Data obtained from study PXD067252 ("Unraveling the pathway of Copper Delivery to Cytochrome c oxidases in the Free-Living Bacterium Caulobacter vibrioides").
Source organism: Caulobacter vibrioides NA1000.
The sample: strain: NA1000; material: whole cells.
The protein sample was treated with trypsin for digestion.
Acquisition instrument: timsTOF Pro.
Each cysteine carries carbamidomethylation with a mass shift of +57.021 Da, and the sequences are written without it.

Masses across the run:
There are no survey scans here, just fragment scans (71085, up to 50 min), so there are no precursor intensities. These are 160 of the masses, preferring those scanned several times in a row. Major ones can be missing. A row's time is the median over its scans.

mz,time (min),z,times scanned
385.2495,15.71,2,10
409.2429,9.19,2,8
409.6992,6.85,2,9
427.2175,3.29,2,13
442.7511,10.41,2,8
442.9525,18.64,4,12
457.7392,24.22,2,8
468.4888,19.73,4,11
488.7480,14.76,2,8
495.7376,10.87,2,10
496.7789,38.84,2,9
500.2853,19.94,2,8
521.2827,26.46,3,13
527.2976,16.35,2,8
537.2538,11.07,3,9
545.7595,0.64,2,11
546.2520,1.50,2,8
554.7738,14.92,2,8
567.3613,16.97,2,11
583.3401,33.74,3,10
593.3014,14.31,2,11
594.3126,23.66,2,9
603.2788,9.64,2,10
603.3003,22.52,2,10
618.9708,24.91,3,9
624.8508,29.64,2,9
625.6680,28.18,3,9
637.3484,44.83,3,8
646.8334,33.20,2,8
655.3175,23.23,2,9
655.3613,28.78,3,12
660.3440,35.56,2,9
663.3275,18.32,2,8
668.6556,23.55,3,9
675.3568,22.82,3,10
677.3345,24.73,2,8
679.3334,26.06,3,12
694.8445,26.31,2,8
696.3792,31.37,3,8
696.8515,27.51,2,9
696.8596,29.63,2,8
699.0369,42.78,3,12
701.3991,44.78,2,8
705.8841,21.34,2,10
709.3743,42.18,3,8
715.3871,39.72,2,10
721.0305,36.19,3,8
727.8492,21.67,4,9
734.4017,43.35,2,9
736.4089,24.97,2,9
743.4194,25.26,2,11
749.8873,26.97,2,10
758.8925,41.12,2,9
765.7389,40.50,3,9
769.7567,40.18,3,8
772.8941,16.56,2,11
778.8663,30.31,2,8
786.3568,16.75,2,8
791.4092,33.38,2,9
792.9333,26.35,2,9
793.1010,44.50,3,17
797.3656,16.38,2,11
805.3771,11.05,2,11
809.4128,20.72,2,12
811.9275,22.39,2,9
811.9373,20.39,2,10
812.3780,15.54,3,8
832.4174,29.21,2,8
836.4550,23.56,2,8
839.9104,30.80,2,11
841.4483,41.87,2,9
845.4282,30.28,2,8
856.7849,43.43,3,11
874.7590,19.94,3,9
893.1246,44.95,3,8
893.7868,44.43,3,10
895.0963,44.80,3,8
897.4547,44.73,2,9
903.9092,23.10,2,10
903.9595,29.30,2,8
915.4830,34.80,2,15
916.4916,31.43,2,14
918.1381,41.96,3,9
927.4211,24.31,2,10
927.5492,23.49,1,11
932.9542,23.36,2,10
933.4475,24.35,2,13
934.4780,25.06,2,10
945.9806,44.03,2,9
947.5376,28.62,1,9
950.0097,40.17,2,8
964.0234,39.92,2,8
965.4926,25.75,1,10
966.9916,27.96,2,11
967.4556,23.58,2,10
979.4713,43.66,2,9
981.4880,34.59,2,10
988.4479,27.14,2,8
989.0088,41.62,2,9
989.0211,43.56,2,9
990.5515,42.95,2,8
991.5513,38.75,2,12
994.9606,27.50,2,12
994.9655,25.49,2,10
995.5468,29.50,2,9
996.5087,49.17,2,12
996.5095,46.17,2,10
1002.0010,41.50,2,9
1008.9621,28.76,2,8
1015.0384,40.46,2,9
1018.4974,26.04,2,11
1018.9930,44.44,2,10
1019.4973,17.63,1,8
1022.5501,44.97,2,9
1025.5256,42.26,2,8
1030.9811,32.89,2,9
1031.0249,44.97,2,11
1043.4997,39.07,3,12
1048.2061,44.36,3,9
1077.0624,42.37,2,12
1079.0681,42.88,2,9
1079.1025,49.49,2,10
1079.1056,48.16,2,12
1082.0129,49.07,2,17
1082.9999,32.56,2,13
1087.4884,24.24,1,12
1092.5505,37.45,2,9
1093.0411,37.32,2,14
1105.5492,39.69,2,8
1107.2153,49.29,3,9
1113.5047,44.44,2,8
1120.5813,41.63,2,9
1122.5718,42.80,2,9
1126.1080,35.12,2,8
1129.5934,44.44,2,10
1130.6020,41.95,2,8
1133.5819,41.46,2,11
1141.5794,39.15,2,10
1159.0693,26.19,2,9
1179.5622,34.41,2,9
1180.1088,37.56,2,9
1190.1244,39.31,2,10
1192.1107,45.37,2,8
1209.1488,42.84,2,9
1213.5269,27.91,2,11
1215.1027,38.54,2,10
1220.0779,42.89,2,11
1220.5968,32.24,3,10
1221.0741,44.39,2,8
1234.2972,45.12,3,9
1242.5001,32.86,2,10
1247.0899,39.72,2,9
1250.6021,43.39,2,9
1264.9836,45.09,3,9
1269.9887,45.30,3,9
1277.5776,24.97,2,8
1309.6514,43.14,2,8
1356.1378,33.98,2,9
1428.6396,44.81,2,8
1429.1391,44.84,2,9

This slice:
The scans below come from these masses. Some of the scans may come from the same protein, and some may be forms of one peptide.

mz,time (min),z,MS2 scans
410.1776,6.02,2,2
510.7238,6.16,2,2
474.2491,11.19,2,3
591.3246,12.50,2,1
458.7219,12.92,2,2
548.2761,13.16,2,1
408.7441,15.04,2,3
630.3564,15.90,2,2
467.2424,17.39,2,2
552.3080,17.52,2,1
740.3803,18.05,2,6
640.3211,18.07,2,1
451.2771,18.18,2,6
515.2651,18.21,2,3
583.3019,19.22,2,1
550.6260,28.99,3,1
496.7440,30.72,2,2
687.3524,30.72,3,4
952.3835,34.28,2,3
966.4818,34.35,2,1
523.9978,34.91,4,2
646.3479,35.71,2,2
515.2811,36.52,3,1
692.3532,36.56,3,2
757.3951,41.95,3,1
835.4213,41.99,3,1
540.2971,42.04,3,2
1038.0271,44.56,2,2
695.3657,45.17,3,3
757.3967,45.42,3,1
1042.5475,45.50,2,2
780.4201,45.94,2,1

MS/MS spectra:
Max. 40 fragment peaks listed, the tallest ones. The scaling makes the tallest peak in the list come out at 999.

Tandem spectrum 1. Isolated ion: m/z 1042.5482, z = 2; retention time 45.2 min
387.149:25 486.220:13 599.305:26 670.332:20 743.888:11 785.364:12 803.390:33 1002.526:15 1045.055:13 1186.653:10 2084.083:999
Interpretation: DEAAVIADLLAAKPLSSEDR, probability 90%
Source protein: Bifunctional protein PutA (putA, A0A0H3C5Q1)
Matched peaks: 387.149 [b4+], 486.220 [b5+], 599.305 [b6+], 670.332 [b7+], 785.364 [b8+], 803.390 [y7+], 1002.526 [y9+], 1186.653 [y11+], 2084.083 [p+]

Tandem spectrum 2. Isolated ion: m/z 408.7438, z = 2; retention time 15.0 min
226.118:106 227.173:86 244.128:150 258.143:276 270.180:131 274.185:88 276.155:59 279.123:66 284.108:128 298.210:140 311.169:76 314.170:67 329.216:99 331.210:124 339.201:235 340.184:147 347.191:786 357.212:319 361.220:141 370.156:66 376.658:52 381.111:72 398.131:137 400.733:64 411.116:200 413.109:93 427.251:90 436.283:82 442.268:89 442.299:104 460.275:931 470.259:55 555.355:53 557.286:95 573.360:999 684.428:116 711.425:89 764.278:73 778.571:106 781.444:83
Interpretation: DKLIAEK, probability 99%
Source protein: Bifunctional protein PutA (putA, A0A0H3C5Q1)
Matched peaks: 226.118 [b2-H2O+], 227.173 [internal LI], 244.128 [b2+], 258.143 [y2-H2O+], 276.155 [y2+], 298.210 [internal LIA], 314.170 [internal IAE], 329.216 [a3+], 339.201 [b3-H2O+], 340.184 [b3-NH3+], 347.191 [y3+], 357.212 [b3+], 427.251 [internal LIAE], 442.268 [y4-H2O+], 460.275 [y4+], 573.360 [y5+], 684.428 [y6-NH3+]

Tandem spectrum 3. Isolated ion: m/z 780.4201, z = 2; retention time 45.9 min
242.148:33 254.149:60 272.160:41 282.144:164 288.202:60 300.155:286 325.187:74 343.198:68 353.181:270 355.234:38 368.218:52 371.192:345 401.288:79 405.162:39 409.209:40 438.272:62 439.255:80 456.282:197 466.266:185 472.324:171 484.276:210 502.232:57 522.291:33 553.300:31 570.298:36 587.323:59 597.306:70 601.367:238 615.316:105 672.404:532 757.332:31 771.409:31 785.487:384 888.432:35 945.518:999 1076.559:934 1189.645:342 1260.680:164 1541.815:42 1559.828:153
Interpretation: EGLALMCLAEALLR, probability 99%
Source protein: Bifunctional protein PutA (putA, A0A0H3C5Q1)
Matched peaks: 242.148 [internal GLA], 272.160 [a3+], 282.144 [b3-H2O+], 288.202 [y2+], 300.155 [b3+], 343.198 [a4+], 353.181 [b4-H2O+], 355.234 [internal GLAL], 371.192 [b4+], 401.288 [y3+], 405.162 [internal LMC], 456.282 [a5+], 466.266 [b5-H2O+], 472.324 [y4+], 484.276 [b5+], 587.323 [a6+], 597.306 [b6-H2O+], 601.367 [y5+], 615.316 [b6+], 672.404 [y6+], 757.332 [b7-H2O+], 771.409 [p-H2O++], 785.487 [y7+], 888.432 [b8+], 945.518 [y8+], 1076.559 [y9+], 1189.645 [y10+], 1260.680 [y11+], 1559.828 [p+]

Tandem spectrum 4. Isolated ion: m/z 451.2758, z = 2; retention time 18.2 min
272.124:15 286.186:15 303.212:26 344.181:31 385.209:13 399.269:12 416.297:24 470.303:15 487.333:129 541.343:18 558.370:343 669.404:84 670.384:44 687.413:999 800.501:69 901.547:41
Interpretation: TIEAAIKR, probability 99%
Source protein: Bifunctional protein PutA (putA, A0A0H3C5Q1)
Matched peaks: 272.124 [internal EAA], 286.186 [y2-NH3+], 303.212 [y2+], 344.181 [b3+], 385.209 [internal IEAA], 399.269 [y3-NH3+], 416.297 [y3+], 470.303 [y4-NH3+], 487.333 [y4+], 541.343 [y5-NH3+], 558.370 [y5+], 669.404 [y6-H2O+], 670.384 [y6-NH3+], 687.413 [y6+], 800.501 [y7+], 901.547 [p+]

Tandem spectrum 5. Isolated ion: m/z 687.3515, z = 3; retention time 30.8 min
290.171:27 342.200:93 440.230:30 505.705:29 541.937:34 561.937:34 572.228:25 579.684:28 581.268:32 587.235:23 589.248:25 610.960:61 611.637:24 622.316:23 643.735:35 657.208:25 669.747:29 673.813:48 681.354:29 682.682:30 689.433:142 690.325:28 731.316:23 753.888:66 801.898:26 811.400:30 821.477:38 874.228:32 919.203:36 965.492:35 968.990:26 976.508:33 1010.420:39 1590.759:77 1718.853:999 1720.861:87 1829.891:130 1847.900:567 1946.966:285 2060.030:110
Interpretation: IVEPDETARNDMPGFIKK, probability 90%
Source protein: Bifunctional protein PutA (putA, A0A0H3C5Q1)
Matched peaks: 342.200 [b3+], 681.354 [p-H2O+++], 689.433 [y6+], 753.888 [y13++], 811.400 [y14++], 1718.853 [y15+], 1829.891 [y16-H2O+], 1847.900 [y16+], 1946.966 [y17+]

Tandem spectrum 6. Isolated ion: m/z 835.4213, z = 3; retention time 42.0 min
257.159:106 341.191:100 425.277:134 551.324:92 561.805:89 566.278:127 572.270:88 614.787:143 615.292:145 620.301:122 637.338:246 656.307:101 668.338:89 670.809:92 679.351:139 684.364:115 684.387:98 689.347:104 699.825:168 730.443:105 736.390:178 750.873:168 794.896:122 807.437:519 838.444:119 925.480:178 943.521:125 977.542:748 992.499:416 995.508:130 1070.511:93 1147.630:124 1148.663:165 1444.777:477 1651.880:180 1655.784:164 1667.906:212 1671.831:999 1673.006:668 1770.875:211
Interpretation: LCREPELGDWTGLGLAVQAYQK, probability 90%
Source protein: Bifunctional protein PutA (putA, A0A0H3C5Q1)
Matched peaks: 257.159 [y2-H2O+], 620.301 [y5-NH3+], 637.338 [y5+], 656.307 [b5+], 670.809 [b11-NH3++], 736.390 [y6+], 794.896 [y15-H2O++], 807.437 [y7+], 925.480 [b17-H2O++], 977.542 [y9+], 1070.511 [b9+], 1147.630 [y11+]

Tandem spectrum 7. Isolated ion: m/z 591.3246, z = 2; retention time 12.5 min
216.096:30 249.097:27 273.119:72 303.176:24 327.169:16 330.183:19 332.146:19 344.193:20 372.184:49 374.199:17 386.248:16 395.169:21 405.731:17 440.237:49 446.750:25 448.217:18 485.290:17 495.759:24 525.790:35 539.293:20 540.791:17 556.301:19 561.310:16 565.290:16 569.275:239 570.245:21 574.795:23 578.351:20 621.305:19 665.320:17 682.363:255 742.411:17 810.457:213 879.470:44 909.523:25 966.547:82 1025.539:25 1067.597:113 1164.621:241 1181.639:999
Interpretation: NTGVKIEHQR, probability 99%
Source protein: Bifunctional protein PutA (putA, A0A0H3C5Q1)
Matched peaks: 216.096 [b2+], 273.119 [b3+], 303.176 [y2+], 344.193 [a4+], 372.184 [b4+], 395.169 [internal EHQ], 405.731 [y6++], 440.237 [y3+], 446.750 [y7-NH3++], 495.759 [b9-NH3++], 525.790 [y9-NH3++], 569.275 [y4+], 682.363 [y5+], 742.411 [b7+], 810.457 [y6+], 879.470 [b8+], 909.523 [y7+], 966.547 [y8+], 1067.597 [y9+], 1181.639 [p+]

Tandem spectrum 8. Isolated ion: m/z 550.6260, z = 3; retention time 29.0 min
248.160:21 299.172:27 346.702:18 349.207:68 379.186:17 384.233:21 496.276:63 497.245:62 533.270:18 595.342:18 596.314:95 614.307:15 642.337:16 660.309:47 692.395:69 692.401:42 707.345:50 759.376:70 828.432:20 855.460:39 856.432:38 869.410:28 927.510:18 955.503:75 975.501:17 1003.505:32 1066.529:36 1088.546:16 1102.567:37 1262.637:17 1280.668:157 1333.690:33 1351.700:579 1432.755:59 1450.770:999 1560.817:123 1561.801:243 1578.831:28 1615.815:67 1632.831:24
Interpretation: AQVAGRPDYPVFTTK, probability 99%
Source protein: Bifunctional protein PutA (putA, A0A0H3C5Q1)
Matched peaks: 248.160 [y2+], 299.172 [b3+], 346.702 [y6++], 349.207 [y3+], 384.233 [internal VAGR], 496.276 [y4+], 595.342 [y5+], 642.337 [b12-H2O++], 692.401 [y6+], 855.460 [y7+], 1280.668 [y11+], 1333.690 [y12-H2O+], 1351.700 [y12+], 1432.755 [y13-H2O+], 1450.770 [y13+], 1560.817 [y14-H2O+], 1561.801 [y14-NH3+], 1578.831 [y14+]

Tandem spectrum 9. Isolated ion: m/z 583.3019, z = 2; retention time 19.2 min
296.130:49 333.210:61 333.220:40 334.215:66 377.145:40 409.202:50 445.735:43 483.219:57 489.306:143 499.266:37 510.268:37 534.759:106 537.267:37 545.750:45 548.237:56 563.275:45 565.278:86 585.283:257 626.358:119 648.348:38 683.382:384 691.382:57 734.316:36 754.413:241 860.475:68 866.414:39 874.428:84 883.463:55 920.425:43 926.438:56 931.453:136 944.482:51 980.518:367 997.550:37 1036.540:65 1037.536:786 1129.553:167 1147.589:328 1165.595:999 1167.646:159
Interpretation: GAGPEAGHGVSVK, probability 99%
Source protein: Bifunctional protein PutA (putA, A0A0H3C5Q1)
Matched peaks: 333.210 [y3+], 483.219 [b6+], 489.306 [y5+], 510.268 [y11-H2O++], 626.358 [y6+], 683.382 [y7+], 734.316 [b9+], 754.413 [y8+], 883.463 [y9+], 920.425 [b11+], 980.518 [y10+], 1037.536 [y11+], 1165.595 [p+]

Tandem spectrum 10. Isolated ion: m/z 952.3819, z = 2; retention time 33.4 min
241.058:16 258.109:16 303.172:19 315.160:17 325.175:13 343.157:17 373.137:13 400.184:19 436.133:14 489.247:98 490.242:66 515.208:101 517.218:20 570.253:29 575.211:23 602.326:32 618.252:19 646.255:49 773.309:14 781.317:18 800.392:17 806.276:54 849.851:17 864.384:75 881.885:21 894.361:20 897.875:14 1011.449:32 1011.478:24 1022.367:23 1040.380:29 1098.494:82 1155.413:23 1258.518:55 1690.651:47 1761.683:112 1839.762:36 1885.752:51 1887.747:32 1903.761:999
Interpretation: AAAEGDMCSFDM(ox)LGEGAR, probability 99%
Source protein: Bifunctional protein PutA (putA, A0A0H3C5Q1)
Matched peaks: 258.109 [internal AEG], 303.172 [y3+], 343.157 [b4+], 373.137 [internal AEGD], 400.184 [b5+], 489.247 [y5+], 515.208 [b6+], 602.326 [y6+], 618.252 [a7+], 646.255 [b7+], 781.317 [y14++], 800.392 [y8-CH4SO+], 806.276 [b8+], 864.384 [y8+], 1011.449 [y9+], 1022.367 [b10-H2O+], 1040.380 [b10+], 1098.494 [y10+], 1155.413 [b11+], 1258.518 [y11+], 1690.651 [y15+], 1761.683 [y16+], 1903.761 [p+]

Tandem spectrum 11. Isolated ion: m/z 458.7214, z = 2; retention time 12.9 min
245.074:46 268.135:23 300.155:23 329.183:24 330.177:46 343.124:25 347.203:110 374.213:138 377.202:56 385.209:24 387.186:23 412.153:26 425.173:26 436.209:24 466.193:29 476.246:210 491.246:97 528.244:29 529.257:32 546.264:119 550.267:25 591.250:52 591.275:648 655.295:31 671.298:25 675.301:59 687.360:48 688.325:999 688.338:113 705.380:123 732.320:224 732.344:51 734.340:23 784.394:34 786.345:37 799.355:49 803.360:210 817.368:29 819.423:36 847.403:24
Interpretation: VEPDETAR, probability 99%
Source protein: Bifunctional protein PutA (putA, A0A0H3C5Q1)
Matched peaks: 245.074 [internal DE], 330.177 [y3-NH3+], 347.203 [y3+], 476.246 [y4+], 591.275 [y5+], 688.325 [y6+], 799.355 [y7-H2O+], 817.368 [y7+]

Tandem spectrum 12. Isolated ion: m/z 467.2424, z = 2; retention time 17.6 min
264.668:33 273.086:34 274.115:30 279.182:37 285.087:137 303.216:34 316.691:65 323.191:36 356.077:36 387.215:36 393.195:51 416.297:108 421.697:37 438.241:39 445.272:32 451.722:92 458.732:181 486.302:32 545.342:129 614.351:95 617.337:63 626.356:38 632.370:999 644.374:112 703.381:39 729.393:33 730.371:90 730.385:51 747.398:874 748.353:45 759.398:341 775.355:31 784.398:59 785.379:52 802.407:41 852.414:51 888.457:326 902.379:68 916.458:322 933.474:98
Interpretation: WDSEIKR, probability 99%
Source protein: Bifunctional protein PutA (putA, A0A0H3C5Q1)
Matched peaks: 274.115 [a2+], 303.216 [y2+], 316.691 [y5++], 416.297 [y3+], 458.732 [p-NH3++], 545.342 [y4+], 614.351 [y5-H2O+], 632.370 [y5+], 729.393 [y6-H2O+], 730.371 [y6-NH3+], 747.398 [y6+], 933.474 [p+]

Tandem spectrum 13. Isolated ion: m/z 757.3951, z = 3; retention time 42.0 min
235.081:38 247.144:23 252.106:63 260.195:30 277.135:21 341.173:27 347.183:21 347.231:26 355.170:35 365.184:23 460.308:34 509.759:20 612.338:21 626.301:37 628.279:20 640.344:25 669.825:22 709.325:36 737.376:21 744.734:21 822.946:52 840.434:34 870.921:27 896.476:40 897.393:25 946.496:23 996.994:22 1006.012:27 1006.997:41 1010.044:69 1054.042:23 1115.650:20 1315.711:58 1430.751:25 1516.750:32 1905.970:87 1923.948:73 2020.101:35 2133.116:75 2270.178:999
Interpretation: HNLNFTIDAEEADRLALSLK, probability 99%
Source protein: Bifunctional protein PutA (putA, A0A0H3C5Q1)
Matched peaks: 235.081 [b2-NH3+], 252.106 [b2+], 260.195 [y2+], 347.183 [b3-H2O+], 347.231 [y3+], 355.170 [b6-H2O++], 460.308 [y4+], 626.301 [b5+], 822.946 [y15++], 840.434 [b7+], 896.476 [y16++], 996.994 [b18-H2O++], 1006.012 [b18++], 1010.044 [y18++], 1054.042 [b19-NH3++], 1115.650 [y10+], 1315.711 [y12+], 1430.751 [y13+], 1905.970 [y17+], 1923.948 [b17+], 2133.116 [y19+], 2270.178 [p+]

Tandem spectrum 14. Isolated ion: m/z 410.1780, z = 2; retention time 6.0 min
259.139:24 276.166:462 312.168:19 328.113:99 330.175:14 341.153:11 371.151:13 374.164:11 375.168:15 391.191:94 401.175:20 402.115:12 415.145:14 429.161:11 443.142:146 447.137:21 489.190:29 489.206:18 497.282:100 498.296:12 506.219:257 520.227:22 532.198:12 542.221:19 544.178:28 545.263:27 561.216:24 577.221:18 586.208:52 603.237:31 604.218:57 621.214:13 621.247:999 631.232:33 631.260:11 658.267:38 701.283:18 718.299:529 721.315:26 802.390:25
Interpretation: TPDDDTR, probability 99%
Source protein: Bifunctional protein PutA (putA, A0A0H3C5Q1)
Matched peaks: 259.139 [y2-NH3+], 276.166 [y2+], 328.113 [internal PDD], 374.164 [y3-NH3+], 391.191 [y3+], 401.175 [p-H2O++], 429.161 [b4+], 443.142 [internal PDDD], 447.137 [internal DDDT], 489.190 [y4-NH3+], 506.219 [y4+], 603.237 [y5-H2O+], 604.218 [y5-NH3+], 621.247 [y5+], 718.299 [y6+]

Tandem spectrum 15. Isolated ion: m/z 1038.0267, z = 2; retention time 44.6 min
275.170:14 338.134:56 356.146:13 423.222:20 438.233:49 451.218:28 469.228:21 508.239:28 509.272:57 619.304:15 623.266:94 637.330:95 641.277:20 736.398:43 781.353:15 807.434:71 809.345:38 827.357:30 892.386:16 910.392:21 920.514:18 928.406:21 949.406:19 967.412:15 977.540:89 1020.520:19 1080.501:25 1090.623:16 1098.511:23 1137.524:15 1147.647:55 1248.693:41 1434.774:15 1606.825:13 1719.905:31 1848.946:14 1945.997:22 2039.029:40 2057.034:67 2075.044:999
Relative to scan 6, this peptide measures about 429.20 Da lighter. Recurring here: scan 6's y5+, y6+, y7+, y9+ and y11+.
Interpretation: EPELGDWTGLGLAVQAYQK, probability 99%
Source protein: Bifunctional protein PutA (putA, A0A0H3C5Q1)
Matched peaks: 275.170 [y2+], 338.134 [b3-H2O+], 356.146 [b3+], 438.233 [y3+], 451.218 [b4-H2O+], 469.228 [b4+], 508.239 [b5-H2O+], 509.272 [y4+], 623.266 [b6-H2O+], 637.330 [y5+], 641.277 [b6+], 736.398 [y6+], 807.434 [y7+], 809.345 [b7-H2O+], 827.357 [b7+], 910.392 [b8-H2O+], 920.514 [y8+], 928.406 [b8+], 967.412 [b9-H2O+], 977.540 [y9+], 1080.501 [b10-H2O+], 1090.623 [y10+], 1098.511 [b10+], 1137.524 [b11-H2O+], 1147.647 [y11+], 1248.693 [y12+], 1434.774 [y13+], 1606.825 [y15+], 1719.905 [y16+], 1848.946 [y17+], 1945.997 [y18+], 2075.044 [p+]

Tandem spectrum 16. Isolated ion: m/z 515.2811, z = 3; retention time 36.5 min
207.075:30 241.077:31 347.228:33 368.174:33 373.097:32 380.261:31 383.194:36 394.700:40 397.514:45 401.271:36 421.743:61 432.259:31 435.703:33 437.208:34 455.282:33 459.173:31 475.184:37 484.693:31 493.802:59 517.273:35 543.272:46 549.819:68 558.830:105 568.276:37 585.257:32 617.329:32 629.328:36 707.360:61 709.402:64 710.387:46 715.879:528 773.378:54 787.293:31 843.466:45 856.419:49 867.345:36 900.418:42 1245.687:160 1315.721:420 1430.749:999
Interpretation: IDAEEADRLALSLK, probability 45%
Source protein: Bifunctional protein PutA (putA, A0A0H3C5Q1), if the peptide is right
Matched peaks: 347.228 [y3+], 493.802 [y9++], 707.360 [y13-NH3++], 715.879 [y13++], 1315.721 [y12+], 1430.749 [y13+]

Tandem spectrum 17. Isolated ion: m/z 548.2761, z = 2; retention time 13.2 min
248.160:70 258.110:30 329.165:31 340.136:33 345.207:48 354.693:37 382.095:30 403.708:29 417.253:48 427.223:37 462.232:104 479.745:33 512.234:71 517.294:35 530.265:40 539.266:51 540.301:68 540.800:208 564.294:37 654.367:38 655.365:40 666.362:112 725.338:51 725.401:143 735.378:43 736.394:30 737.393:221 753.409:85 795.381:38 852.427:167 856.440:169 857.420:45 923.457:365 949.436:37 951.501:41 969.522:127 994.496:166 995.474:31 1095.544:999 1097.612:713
Interpretation: TAADAARYEK, probability 99%
Source protein: Bifunctional protein PutA (putA, A0A0H3C5Q1)
Matched peaks: 258.110 [internal AAD], 329.165 [b7++], 462.232 [y8++], 539.266 [p-H2O++], 666.362 [y5+], 737.393 [y6+], 852.427 [y7+], 923.457 [y8+], 949.436 [b9+], 994.496 [y9+], 1095.544 [p+]

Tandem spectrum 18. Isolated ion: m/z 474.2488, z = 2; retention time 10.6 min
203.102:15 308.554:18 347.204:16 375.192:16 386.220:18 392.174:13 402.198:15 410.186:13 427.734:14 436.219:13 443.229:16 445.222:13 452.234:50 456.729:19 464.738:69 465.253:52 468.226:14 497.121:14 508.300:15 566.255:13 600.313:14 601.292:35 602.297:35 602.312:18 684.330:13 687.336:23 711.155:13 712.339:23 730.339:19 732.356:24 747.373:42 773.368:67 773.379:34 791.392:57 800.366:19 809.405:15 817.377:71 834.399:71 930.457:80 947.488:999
Interpretation: LSEETGRR, probability 80%
Source protein: Bifunctional protein PutA (putA, A0A0H3C5Q1), if the peptide is right
Matched peaks: 600.313 [y5-H2O+], 730.339 [y6-NH3+], 747.373 [y6+], 773.379 [b7+], 817.377 [y7-NH3+], 834.399 [y7+], 947.488 [p+]

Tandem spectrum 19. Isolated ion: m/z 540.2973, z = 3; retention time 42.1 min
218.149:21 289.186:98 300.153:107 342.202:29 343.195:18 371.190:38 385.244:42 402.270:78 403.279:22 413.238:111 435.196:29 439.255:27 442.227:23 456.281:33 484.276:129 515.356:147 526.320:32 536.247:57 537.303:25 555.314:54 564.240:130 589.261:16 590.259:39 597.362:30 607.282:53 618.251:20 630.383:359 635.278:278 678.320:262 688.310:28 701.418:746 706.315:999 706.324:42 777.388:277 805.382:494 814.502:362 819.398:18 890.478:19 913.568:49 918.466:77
Interpretation: YRDEAAVIADLLAAK, probability 99%
Source protein: Bifunctional protein PutA (putA, A0A0H3C5Q1)
Matched peaks: 218.149 [y2+], 289.186 [y3+], 300.153 [internal IAD], 342.202 [internal DLL], 371.190 [internal EAAV], 385.244 [y4-NH3+], 402.270 [y4+], 413.238 [internal IADL], 435.196 [b3+], 515.356 [y5+], 536.247 [a4+], 564.240 [b4+], 607.282 [a5+], 618.251 [b5-NH3+], 630.383 [y6+], 635.278 [b5+], 678.320 [a6+], 688.310 [b6-H2O+], 701.418 [y7+], 706.315 [b6+], 777.388 [a7+], 805.382 [b7+], 814.502 [y8+], 913.568 [y9+], 918.466 [b8+]

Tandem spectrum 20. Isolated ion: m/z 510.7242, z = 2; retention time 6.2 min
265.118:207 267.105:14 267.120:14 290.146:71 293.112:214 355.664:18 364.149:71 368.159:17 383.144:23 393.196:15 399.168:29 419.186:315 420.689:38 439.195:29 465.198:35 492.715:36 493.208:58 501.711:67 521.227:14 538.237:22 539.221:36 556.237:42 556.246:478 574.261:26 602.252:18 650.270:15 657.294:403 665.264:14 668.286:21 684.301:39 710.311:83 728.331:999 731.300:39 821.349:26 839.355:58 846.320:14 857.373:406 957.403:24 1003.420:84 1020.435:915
Interpretation: YEATHEDR, probability 99%
Source protein: Bifunctional protein PutA (putA, A0A0H3C5Q1)
Matched peaks: 265.118 [a2+], 290.146 [y2+], 293.112 [b2+], 355.664 [y6-H2O++], 364.149 [b3+], 368.159 [internal THE], 419.186 [y3+], 439.195 [internal EATH], 465.198 [b4+], 501.711 [p-H2O++], 538.237 [y4-H2O+], 539.221 [y4-NH3+], 556.246 [y4+], 574.261 [a5+], 602.252 [b5+], 657.294 [y5+], 710.311 [y6-H2O+], 728.331 [y6+], 731.300 [b6+], 839.355 [y7-H2O+], 846.320 [b7+], 857.373 [y7+], 1020.435 [p+]

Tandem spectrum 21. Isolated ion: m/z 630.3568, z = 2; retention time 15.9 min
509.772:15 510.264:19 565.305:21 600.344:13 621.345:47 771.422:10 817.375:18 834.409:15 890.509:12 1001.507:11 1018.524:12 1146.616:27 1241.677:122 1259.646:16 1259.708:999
Interpretation: LKALSEETGRR, probability 90%
Source protein: Bifunctional protein PutA (putA, A0A0H3C5Q1)
Matched peaks: 509.772 [y9++], 565.305 [y10-NH3++], 621.345 [p-H2O++], 771.422 [b7+], 817.375 [y7-NH3+], 834.409 [y7+], 1001.507 [y9-NH3+], 1018.524 [y9+], 1146.616 [y10+], 1259.708 [p+]

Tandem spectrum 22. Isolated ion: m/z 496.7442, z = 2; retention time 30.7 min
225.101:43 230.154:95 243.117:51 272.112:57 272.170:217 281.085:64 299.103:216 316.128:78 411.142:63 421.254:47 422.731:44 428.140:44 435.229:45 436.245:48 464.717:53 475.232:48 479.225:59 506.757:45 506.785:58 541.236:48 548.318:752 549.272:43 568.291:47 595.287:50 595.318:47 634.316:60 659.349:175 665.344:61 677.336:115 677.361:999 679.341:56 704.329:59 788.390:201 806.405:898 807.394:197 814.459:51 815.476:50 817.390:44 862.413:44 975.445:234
Interpretation: WEELYPR, probability 99%
Source protein: Bifunctional protein PutA (putA, A0A0H3C5Q1)
Matched peaks: 272.170 [y2+], 316.128 [b2+], 435.229 [y3+], 548.318 [y4+], 659.349 [y5-H2O+], 677.361 [y5+], 788.390 [y6-H2O+], 806.405 [y6+]

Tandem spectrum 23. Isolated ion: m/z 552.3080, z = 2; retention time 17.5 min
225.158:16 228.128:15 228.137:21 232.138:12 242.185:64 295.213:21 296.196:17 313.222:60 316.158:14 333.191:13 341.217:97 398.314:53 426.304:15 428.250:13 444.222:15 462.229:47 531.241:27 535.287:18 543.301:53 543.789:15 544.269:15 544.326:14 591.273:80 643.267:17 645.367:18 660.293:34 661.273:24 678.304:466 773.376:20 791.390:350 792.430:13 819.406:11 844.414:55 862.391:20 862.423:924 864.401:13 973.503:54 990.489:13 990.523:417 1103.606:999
Relative to scan 21, the neutral mass is about 156.10 Da lighter. Shifted by that mass: that scan's y7+ to 678.304 (y6+ here), y9+ to 862.423 (y8+ here), y10+ to 990.523 (y9+ here).
Interpretation: LKALSEETGR, probability 99%
Source protein: Bifunctional protein PutA (putA, A0A0H3C5Q1)
Matched peaks: 225.158 [b2-NH3+], 232.138 [y2+], 242.185 [b2+], 295.213 [b3-H2O+], 296.196 [b3-NH3+], 313.222 [b3+], 316.158 [y3-NH3+], 333.191 [y3+], 398.314 [a4+], 426.304 [b4+], 444.222 [y4-H2O+], 462.229 [y4+], 543.301 [p-H2O++], 543.789 [p-NH3++], 591.273 [y5+], 660.293 [y6-H2O+], 661.273 [y6-NH3+], 678.304 [y6+], 773.376 [y7-H2O+], 791.390 [y7+], 844.414 [y8-H2O+], 862.423 [y8+], 973.503 [y9-NH3+], 990.523 [y9+], 1103.606 [p+]

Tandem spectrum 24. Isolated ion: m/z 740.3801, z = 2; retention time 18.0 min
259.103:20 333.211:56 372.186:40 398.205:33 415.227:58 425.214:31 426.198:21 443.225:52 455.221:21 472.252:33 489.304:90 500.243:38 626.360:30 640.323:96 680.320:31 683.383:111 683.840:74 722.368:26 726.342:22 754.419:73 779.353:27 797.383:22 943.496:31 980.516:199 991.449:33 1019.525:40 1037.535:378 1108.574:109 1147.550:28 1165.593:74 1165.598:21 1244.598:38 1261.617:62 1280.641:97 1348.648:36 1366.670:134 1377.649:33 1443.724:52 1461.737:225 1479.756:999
Against scan 9, this peptide measures about 314.16 Da heavier. Recurring here: that scan's y3+, y5+, y6+, y7+, y8+, y10+ and y11+. Shifted by that mass: scan 9's b6+ to 797.383 (b9+ here).
Interpretation: LSNGAGPEAGHGVSVK, probability 99%
Source protein: Bifunctional protein PutA (putA, A0A0H3C5Q1)
Matched peaks: 259.103 [internal SNG], 333.211 [y3+], 372.186 [b4+], 415.227 [a5+], 425.214 [b5-H2O+], 426.198 [b5-NH3+], 443.225 [b5+], 472.252 [a6+], 489.304 [y5+], 500.243 [b6+], 626.360 [y6+], 640.323 [y14++], 683.383 [y7+], 683.840 [y15++], 726.342 [b8+], 754.419 [y8+], 797.383 [b9+], 980.516 [y10+], 991.449 [b11+], 1019.525 [y11-H2O+], 1037.535 [y11+], 1108.574 [y12+], 1147.550 [b13+], 1165.598 [y13+], 1261.617 [y14-H2O+], 1348.648 [y15-H2O+], 1366.670 [y15+], 1479.756 [p+]

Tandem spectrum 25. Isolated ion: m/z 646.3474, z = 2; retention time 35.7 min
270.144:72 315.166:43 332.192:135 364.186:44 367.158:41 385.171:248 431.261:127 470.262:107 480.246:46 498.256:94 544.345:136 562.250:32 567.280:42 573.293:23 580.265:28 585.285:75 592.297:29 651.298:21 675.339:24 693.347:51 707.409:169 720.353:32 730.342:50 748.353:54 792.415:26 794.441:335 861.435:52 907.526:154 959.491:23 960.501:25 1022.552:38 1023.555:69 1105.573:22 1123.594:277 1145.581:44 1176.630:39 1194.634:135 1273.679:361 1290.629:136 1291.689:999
Interpretation: PATDLSYLVNAK, probability 99%
Source protein: Bifunctional protein PutA (putA, A0A0H3C5Q1)
Matched peaks: 270.144 [b3+], 315.166 [y3-NH3+], 332.192 [y3+], 364.186 [internal LSY], 367.158 [b4-H2O+], 385.171 [b4+], 431.261 [y4+], 470.262 [a5+], 480.246 [b5-H2O+], 498.256 [b5+], 544.345 [y5+], 567.280 [b6-H2O+], 585.285 [b6+], 707.409 [y6+], 720.353 [a7+], 730.342 [b7-H2O+], 748.353 [b7+], 794.441 [y7+], 861.435 [b8+], 907.526 [y8+], 960.501 [b9+], 1022.552 [y9+], 1123.594 [y10+], 1145.581 [b11+], 1176.630 [y11-H2O+], 1194.634 [y11+], 1291.689 [p+]

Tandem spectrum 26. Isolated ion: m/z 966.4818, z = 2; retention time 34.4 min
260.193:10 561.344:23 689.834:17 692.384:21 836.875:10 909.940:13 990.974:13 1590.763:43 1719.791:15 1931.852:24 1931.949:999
Against scan 5, this peptide measures about 128.08 Da lighter. Moved by the same mass, divided by the ion's charge: scan 5's y6+ to 561.344 (y5+ here), y13++ to 689.834 (y12++ here), y15+ to 1590.763 (y14+ here), y16+ to 1719.791 (y15+ here).
Interpretation: IVEPDETARNDMPGFIK, probability 90%
Source protein: Bifunctional protein PutA (putA, A0A0H3C5Q1)
Matched peaks: 260.193 [y2+], 561.344 [y5+], 689.834 [y12++], 692.384 [y6+], 836.875 [b15++], 909.940 [y16++], 1590.763 [y14+], 1719.791 [y15+], 1931.949 [p+]

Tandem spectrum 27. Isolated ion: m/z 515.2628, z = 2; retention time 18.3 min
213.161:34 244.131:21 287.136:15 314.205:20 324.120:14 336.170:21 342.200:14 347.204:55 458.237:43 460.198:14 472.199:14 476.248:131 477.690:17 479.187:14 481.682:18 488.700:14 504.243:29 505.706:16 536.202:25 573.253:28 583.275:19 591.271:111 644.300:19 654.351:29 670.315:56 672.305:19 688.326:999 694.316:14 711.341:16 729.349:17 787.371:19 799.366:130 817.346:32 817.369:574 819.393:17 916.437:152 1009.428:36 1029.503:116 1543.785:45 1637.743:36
Compared with scan 11, this peptide measures about 113.08 Da heavier. Shared peaks include scan 11's y3+, y4+, y5+, y6+ and y7+.
Interpretation: IVEPDETAR, probability 99%
Source protein: Bifunctional protein PutA (putA, A0A0H3C5Q1)
Matched peaks: 213.161 [b2+], 287.136 [y5-H2O++], 314.205 [a3+], 342.200 [b3+], 347.204 [y3+], 458.237 [y4-H2O+], 476.248 [y4+], 591.271 [y5+], 670.315 [y6-H2O+], 688.326 [y6+], 799.366 [y7-H2O+], 817.369 [y7+], 916.437 [y8+]

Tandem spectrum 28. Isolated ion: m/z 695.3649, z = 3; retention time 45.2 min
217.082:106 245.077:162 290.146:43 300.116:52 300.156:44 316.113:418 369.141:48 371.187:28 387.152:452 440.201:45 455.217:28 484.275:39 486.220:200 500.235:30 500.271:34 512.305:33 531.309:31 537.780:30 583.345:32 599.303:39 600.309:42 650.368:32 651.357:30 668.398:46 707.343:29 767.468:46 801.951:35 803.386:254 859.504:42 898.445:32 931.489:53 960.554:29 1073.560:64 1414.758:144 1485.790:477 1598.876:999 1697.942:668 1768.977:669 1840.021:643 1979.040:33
The same neutral mass as scan 1, in a different charge state and at about the same time. Shared peaks include that scan's b4+, b5+, b6+ and y7+.
Interpretation: DEAAVIADLLAAKPLSSEDR, probability 99%
Source protein: Bifunctional protein PutA (putA, A0A0H3C5Q1)
Matched peaks: 217.082 [a2+], 245.077 [b2+], 290.146 [y2+], 300.156 [internal IAD], 316.113 [b3+], 369.141 [b4-H2O+], 387.152 [b4+], 486.220 [b5+], 599.303 [b6+], 650.368 [y12++], 803.386 [y7+], 898.445 [b9+], 931.489 [y8+], 1073.560 [y10+], 1414.758 [y13+], 1485.790 [y14+], 1598.876 [y15+], 1697.942 [y16+], 1768.977 [y17+], 1840.021 [y18+]

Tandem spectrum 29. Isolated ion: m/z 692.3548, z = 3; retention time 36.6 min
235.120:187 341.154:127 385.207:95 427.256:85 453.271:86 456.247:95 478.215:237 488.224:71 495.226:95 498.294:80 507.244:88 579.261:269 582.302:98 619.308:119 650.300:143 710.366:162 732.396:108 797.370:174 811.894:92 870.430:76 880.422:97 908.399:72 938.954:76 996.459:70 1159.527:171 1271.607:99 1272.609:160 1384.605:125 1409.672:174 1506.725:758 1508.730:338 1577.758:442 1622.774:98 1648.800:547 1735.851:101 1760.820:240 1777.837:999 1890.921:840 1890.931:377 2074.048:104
Interpretation: ALIEAAPHLYAQFATHNAH, probability 99%
Source protein: Bifunctional protein PutA (putA, A0A0H3C5Q1)
Matched peaks: 235.120 [internal PH], 341.154 [y3+], 385.207 [internal IEAA], 427.256 [b4+], 478.215 [y4+], 498.294 [b5+], 579.261 [y5+], 582.302 [internal PHLYA], 650.300 [y6+], 710.366 [internal PHLYAQ], 797.370 [y7+], 880.422 [y16-H2O++], 908.399 [y8-NH3+], 996.459 [y9+], 1159.527 [y10+], 1272.609 [y11+], 1409.672 [y12+], 1506.725 [y13+], 1577.758 [y14+], 1648.800 [y15+], 1760.820 [y16-NH3+], 1777.837 [y16+], 1890.921 [y17+]

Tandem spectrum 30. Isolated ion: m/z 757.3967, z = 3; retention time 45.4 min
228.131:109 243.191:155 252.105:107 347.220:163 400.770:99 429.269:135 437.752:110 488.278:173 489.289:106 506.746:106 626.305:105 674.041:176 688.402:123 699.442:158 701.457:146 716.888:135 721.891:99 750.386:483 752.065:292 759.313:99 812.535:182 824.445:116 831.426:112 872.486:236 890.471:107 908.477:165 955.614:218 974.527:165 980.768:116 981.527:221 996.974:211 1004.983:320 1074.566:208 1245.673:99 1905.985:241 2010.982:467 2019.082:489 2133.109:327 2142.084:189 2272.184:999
The same precursor as scan 13, but 3 min later. The peaks in common include that scan's b2+, b5+, y17+ and y19+.
Interpretation: HNLNFTIDAEEADRLALSLK, probability 90%
Source protein: Bifunctional protein PutA (putA, A0A0H3C5Q1)
Matched peaks: 252.105 [b2+], 400.770 [y7++], 626.305 [b5+], 1905.985 [y17+], 2010.982 [b18+], 2019.082 [y18+], 2133.109 [y19+]

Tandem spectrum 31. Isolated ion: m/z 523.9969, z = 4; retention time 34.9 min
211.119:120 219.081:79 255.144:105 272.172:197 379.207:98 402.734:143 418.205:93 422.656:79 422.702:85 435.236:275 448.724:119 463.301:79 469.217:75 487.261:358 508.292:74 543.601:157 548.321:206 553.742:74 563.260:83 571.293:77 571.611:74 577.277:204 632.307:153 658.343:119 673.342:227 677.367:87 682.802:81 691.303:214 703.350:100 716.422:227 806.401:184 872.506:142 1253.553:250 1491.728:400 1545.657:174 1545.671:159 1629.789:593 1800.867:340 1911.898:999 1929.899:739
Compared with scan 20, the neutral mass is about 1072.52 Da heavier. Shifted by that mass: scan 20's y3+ to 1491.728 (y11+ here), y6+ to 1800.867 (y14+ here), y7+ to 1929.899 (y15+ here).
Interpretation: YEATHEDRVWEELYPR, probability 99%
Source protein: Bifunctional protein PutA (putA, A0A0H3C5Q1)
Matched peaks: 255.144 [y2-NH3+], 272.172 [y2+], 418.205 [y3-NH3+], 435.236 [y3+], 543.601 [y12+++], 548.321 [y4+], 577.277 [y13+++], 673.342 [y10-NH3++], 677.367 [y5+], 806.401 [y6+], 1491.728 [y11+], 1545.657 [b12+], 1800.867 [y14+], 1911.898 [y15-H2O+], 1929.899 [y15+]

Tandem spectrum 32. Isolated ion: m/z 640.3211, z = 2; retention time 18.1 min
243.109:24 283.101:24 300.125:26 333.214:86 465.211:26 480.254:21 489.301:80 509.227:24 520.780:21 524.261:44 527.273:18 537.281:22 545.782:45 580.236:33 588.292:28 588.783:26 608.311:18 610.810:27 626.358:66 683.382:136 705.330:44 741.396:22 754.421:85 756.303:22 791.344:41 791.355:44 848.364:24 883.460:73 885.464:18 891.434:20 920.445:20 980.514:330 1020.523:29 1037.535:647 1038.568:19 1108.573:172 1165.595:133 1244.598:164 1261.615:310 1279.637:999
Relative to scan 9, this peptide measures about 114.04 Da heavier. Shared peaks include scan 9's y3+, y5+, y6+, y7+, y8+, y9+, y10+ and y11+. Moved by the same mass: that scan's b9+ to 848.364 (b10+ here).
Interpretation: NGAGPEAGHGVSVK, probability 99%
Source protein: Bifunctional protein PutA (putA, A0A0H3C5Q1)
Matched peaks: 243.109 [b3+], 283.101 [b4-NH3+], 300.125 [b4+], 333.214 [y3+], 465.211 [b11-H2O++], 489.301 [y5+], 509.227 [b12-NH3++], 545.782 [y12-H2O++], 580.236 [b7-NH3+], 626.358 [y6+], 683.382 [y7+], 754.421 [y8+], 791.344 [b9+], 848.364 [b10+], 883.460 [y9+], 980.514 [y10+], 1037.535 [y11+], 1108.573 [y12+], 1165.595 [y13+], 1279.637 [p+]

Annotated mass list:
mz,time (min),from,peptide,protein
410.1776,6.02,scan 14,TPDDDTR,putA
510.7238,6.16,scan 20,YEATHEDR,putA
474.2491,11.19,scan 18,LSEETGRR (uncertain),"putA, if the peptide is right"
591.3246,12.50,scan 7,NTGVKIEHQR,putA
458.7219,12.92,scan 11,VEPDETAR,putA
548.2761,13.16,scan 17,TAADAARYEK,putA
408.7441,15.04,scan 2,DKLIAEK,putA
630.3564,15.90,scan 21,LKALSEETGRR,putA
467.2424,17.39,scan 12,WDSEIKR,putA
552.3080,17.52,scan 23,LKALSEETGR,putA
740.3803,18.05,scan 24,LSNGAGPEAGHGVSVK,putA
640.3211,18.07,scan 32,NGAGPEAGHGVSVK,putA
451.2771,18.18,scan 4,TIEAAIKR,putA
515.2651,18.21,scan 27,IVEPDETAR,putA
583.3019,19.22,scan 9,GAGPEAGHGVSVK,putA
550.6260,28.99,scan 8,AQVAGRPDYPVFTTK,putA
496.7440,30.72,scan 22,WEELYPR,putA
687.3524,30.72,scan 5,IVEPDETARNDMPGFIKK,putA
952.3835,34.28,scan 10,AAAEGDMCSFDM(ox)LGEGAR,putA
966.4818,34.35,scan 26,IVEPDETARNDMPGFIK,putA
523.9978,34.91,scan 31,YEATHEDRVWEELYPR,putA
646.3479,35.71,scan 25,PATDLSYLVNAK,putA
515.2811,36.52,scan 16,IDAEEADRLALSLK (only a guess),"putA, if the peptide is right"
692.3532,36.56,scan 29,ALIEAAPHLYAQFATHNAH,putA
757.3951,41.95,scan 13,HNLNFTIDAEEADRLALSLK,putA
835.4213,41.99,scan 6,LCREPELGDWTGLGLAVQAYQK,putA
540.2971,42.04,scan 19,YRDEAAVIADLLAAK,putA
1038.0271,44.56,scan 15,EPELGDWTGLGLAVQAYQK,putA
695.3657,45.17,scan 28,DEAAVIADLLAAKPLSSEDR,putA
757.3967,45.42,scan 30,HNLNFTIDAEEADRLALSLK,putA
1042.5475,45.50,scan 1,DEAAVIADLLAAKPLSSEDR,putA
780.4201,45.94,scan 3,EGLALMCLAEALLR,putA

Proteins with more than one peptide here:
- Scans 1, 2, 3, 4, 5, 6, 7, 8, 9, 10, 11, 12, 13, 14, 15, 17, 19, 20, 21, 22, 23, 24, 25, 26, 27, 28, 29, 30, 31 and 32: 28 peptides of Bifunctional protein PutA (putA, A0A0H3C5Q1). These scans cover residues 12-33, 70-97, 128-145, 175-210, 222-237, 245-260, 271-290, 295-316, 325-335, 346-398 and 409-418 of its 1029 residues. Scans 16 and 18 may belong here too.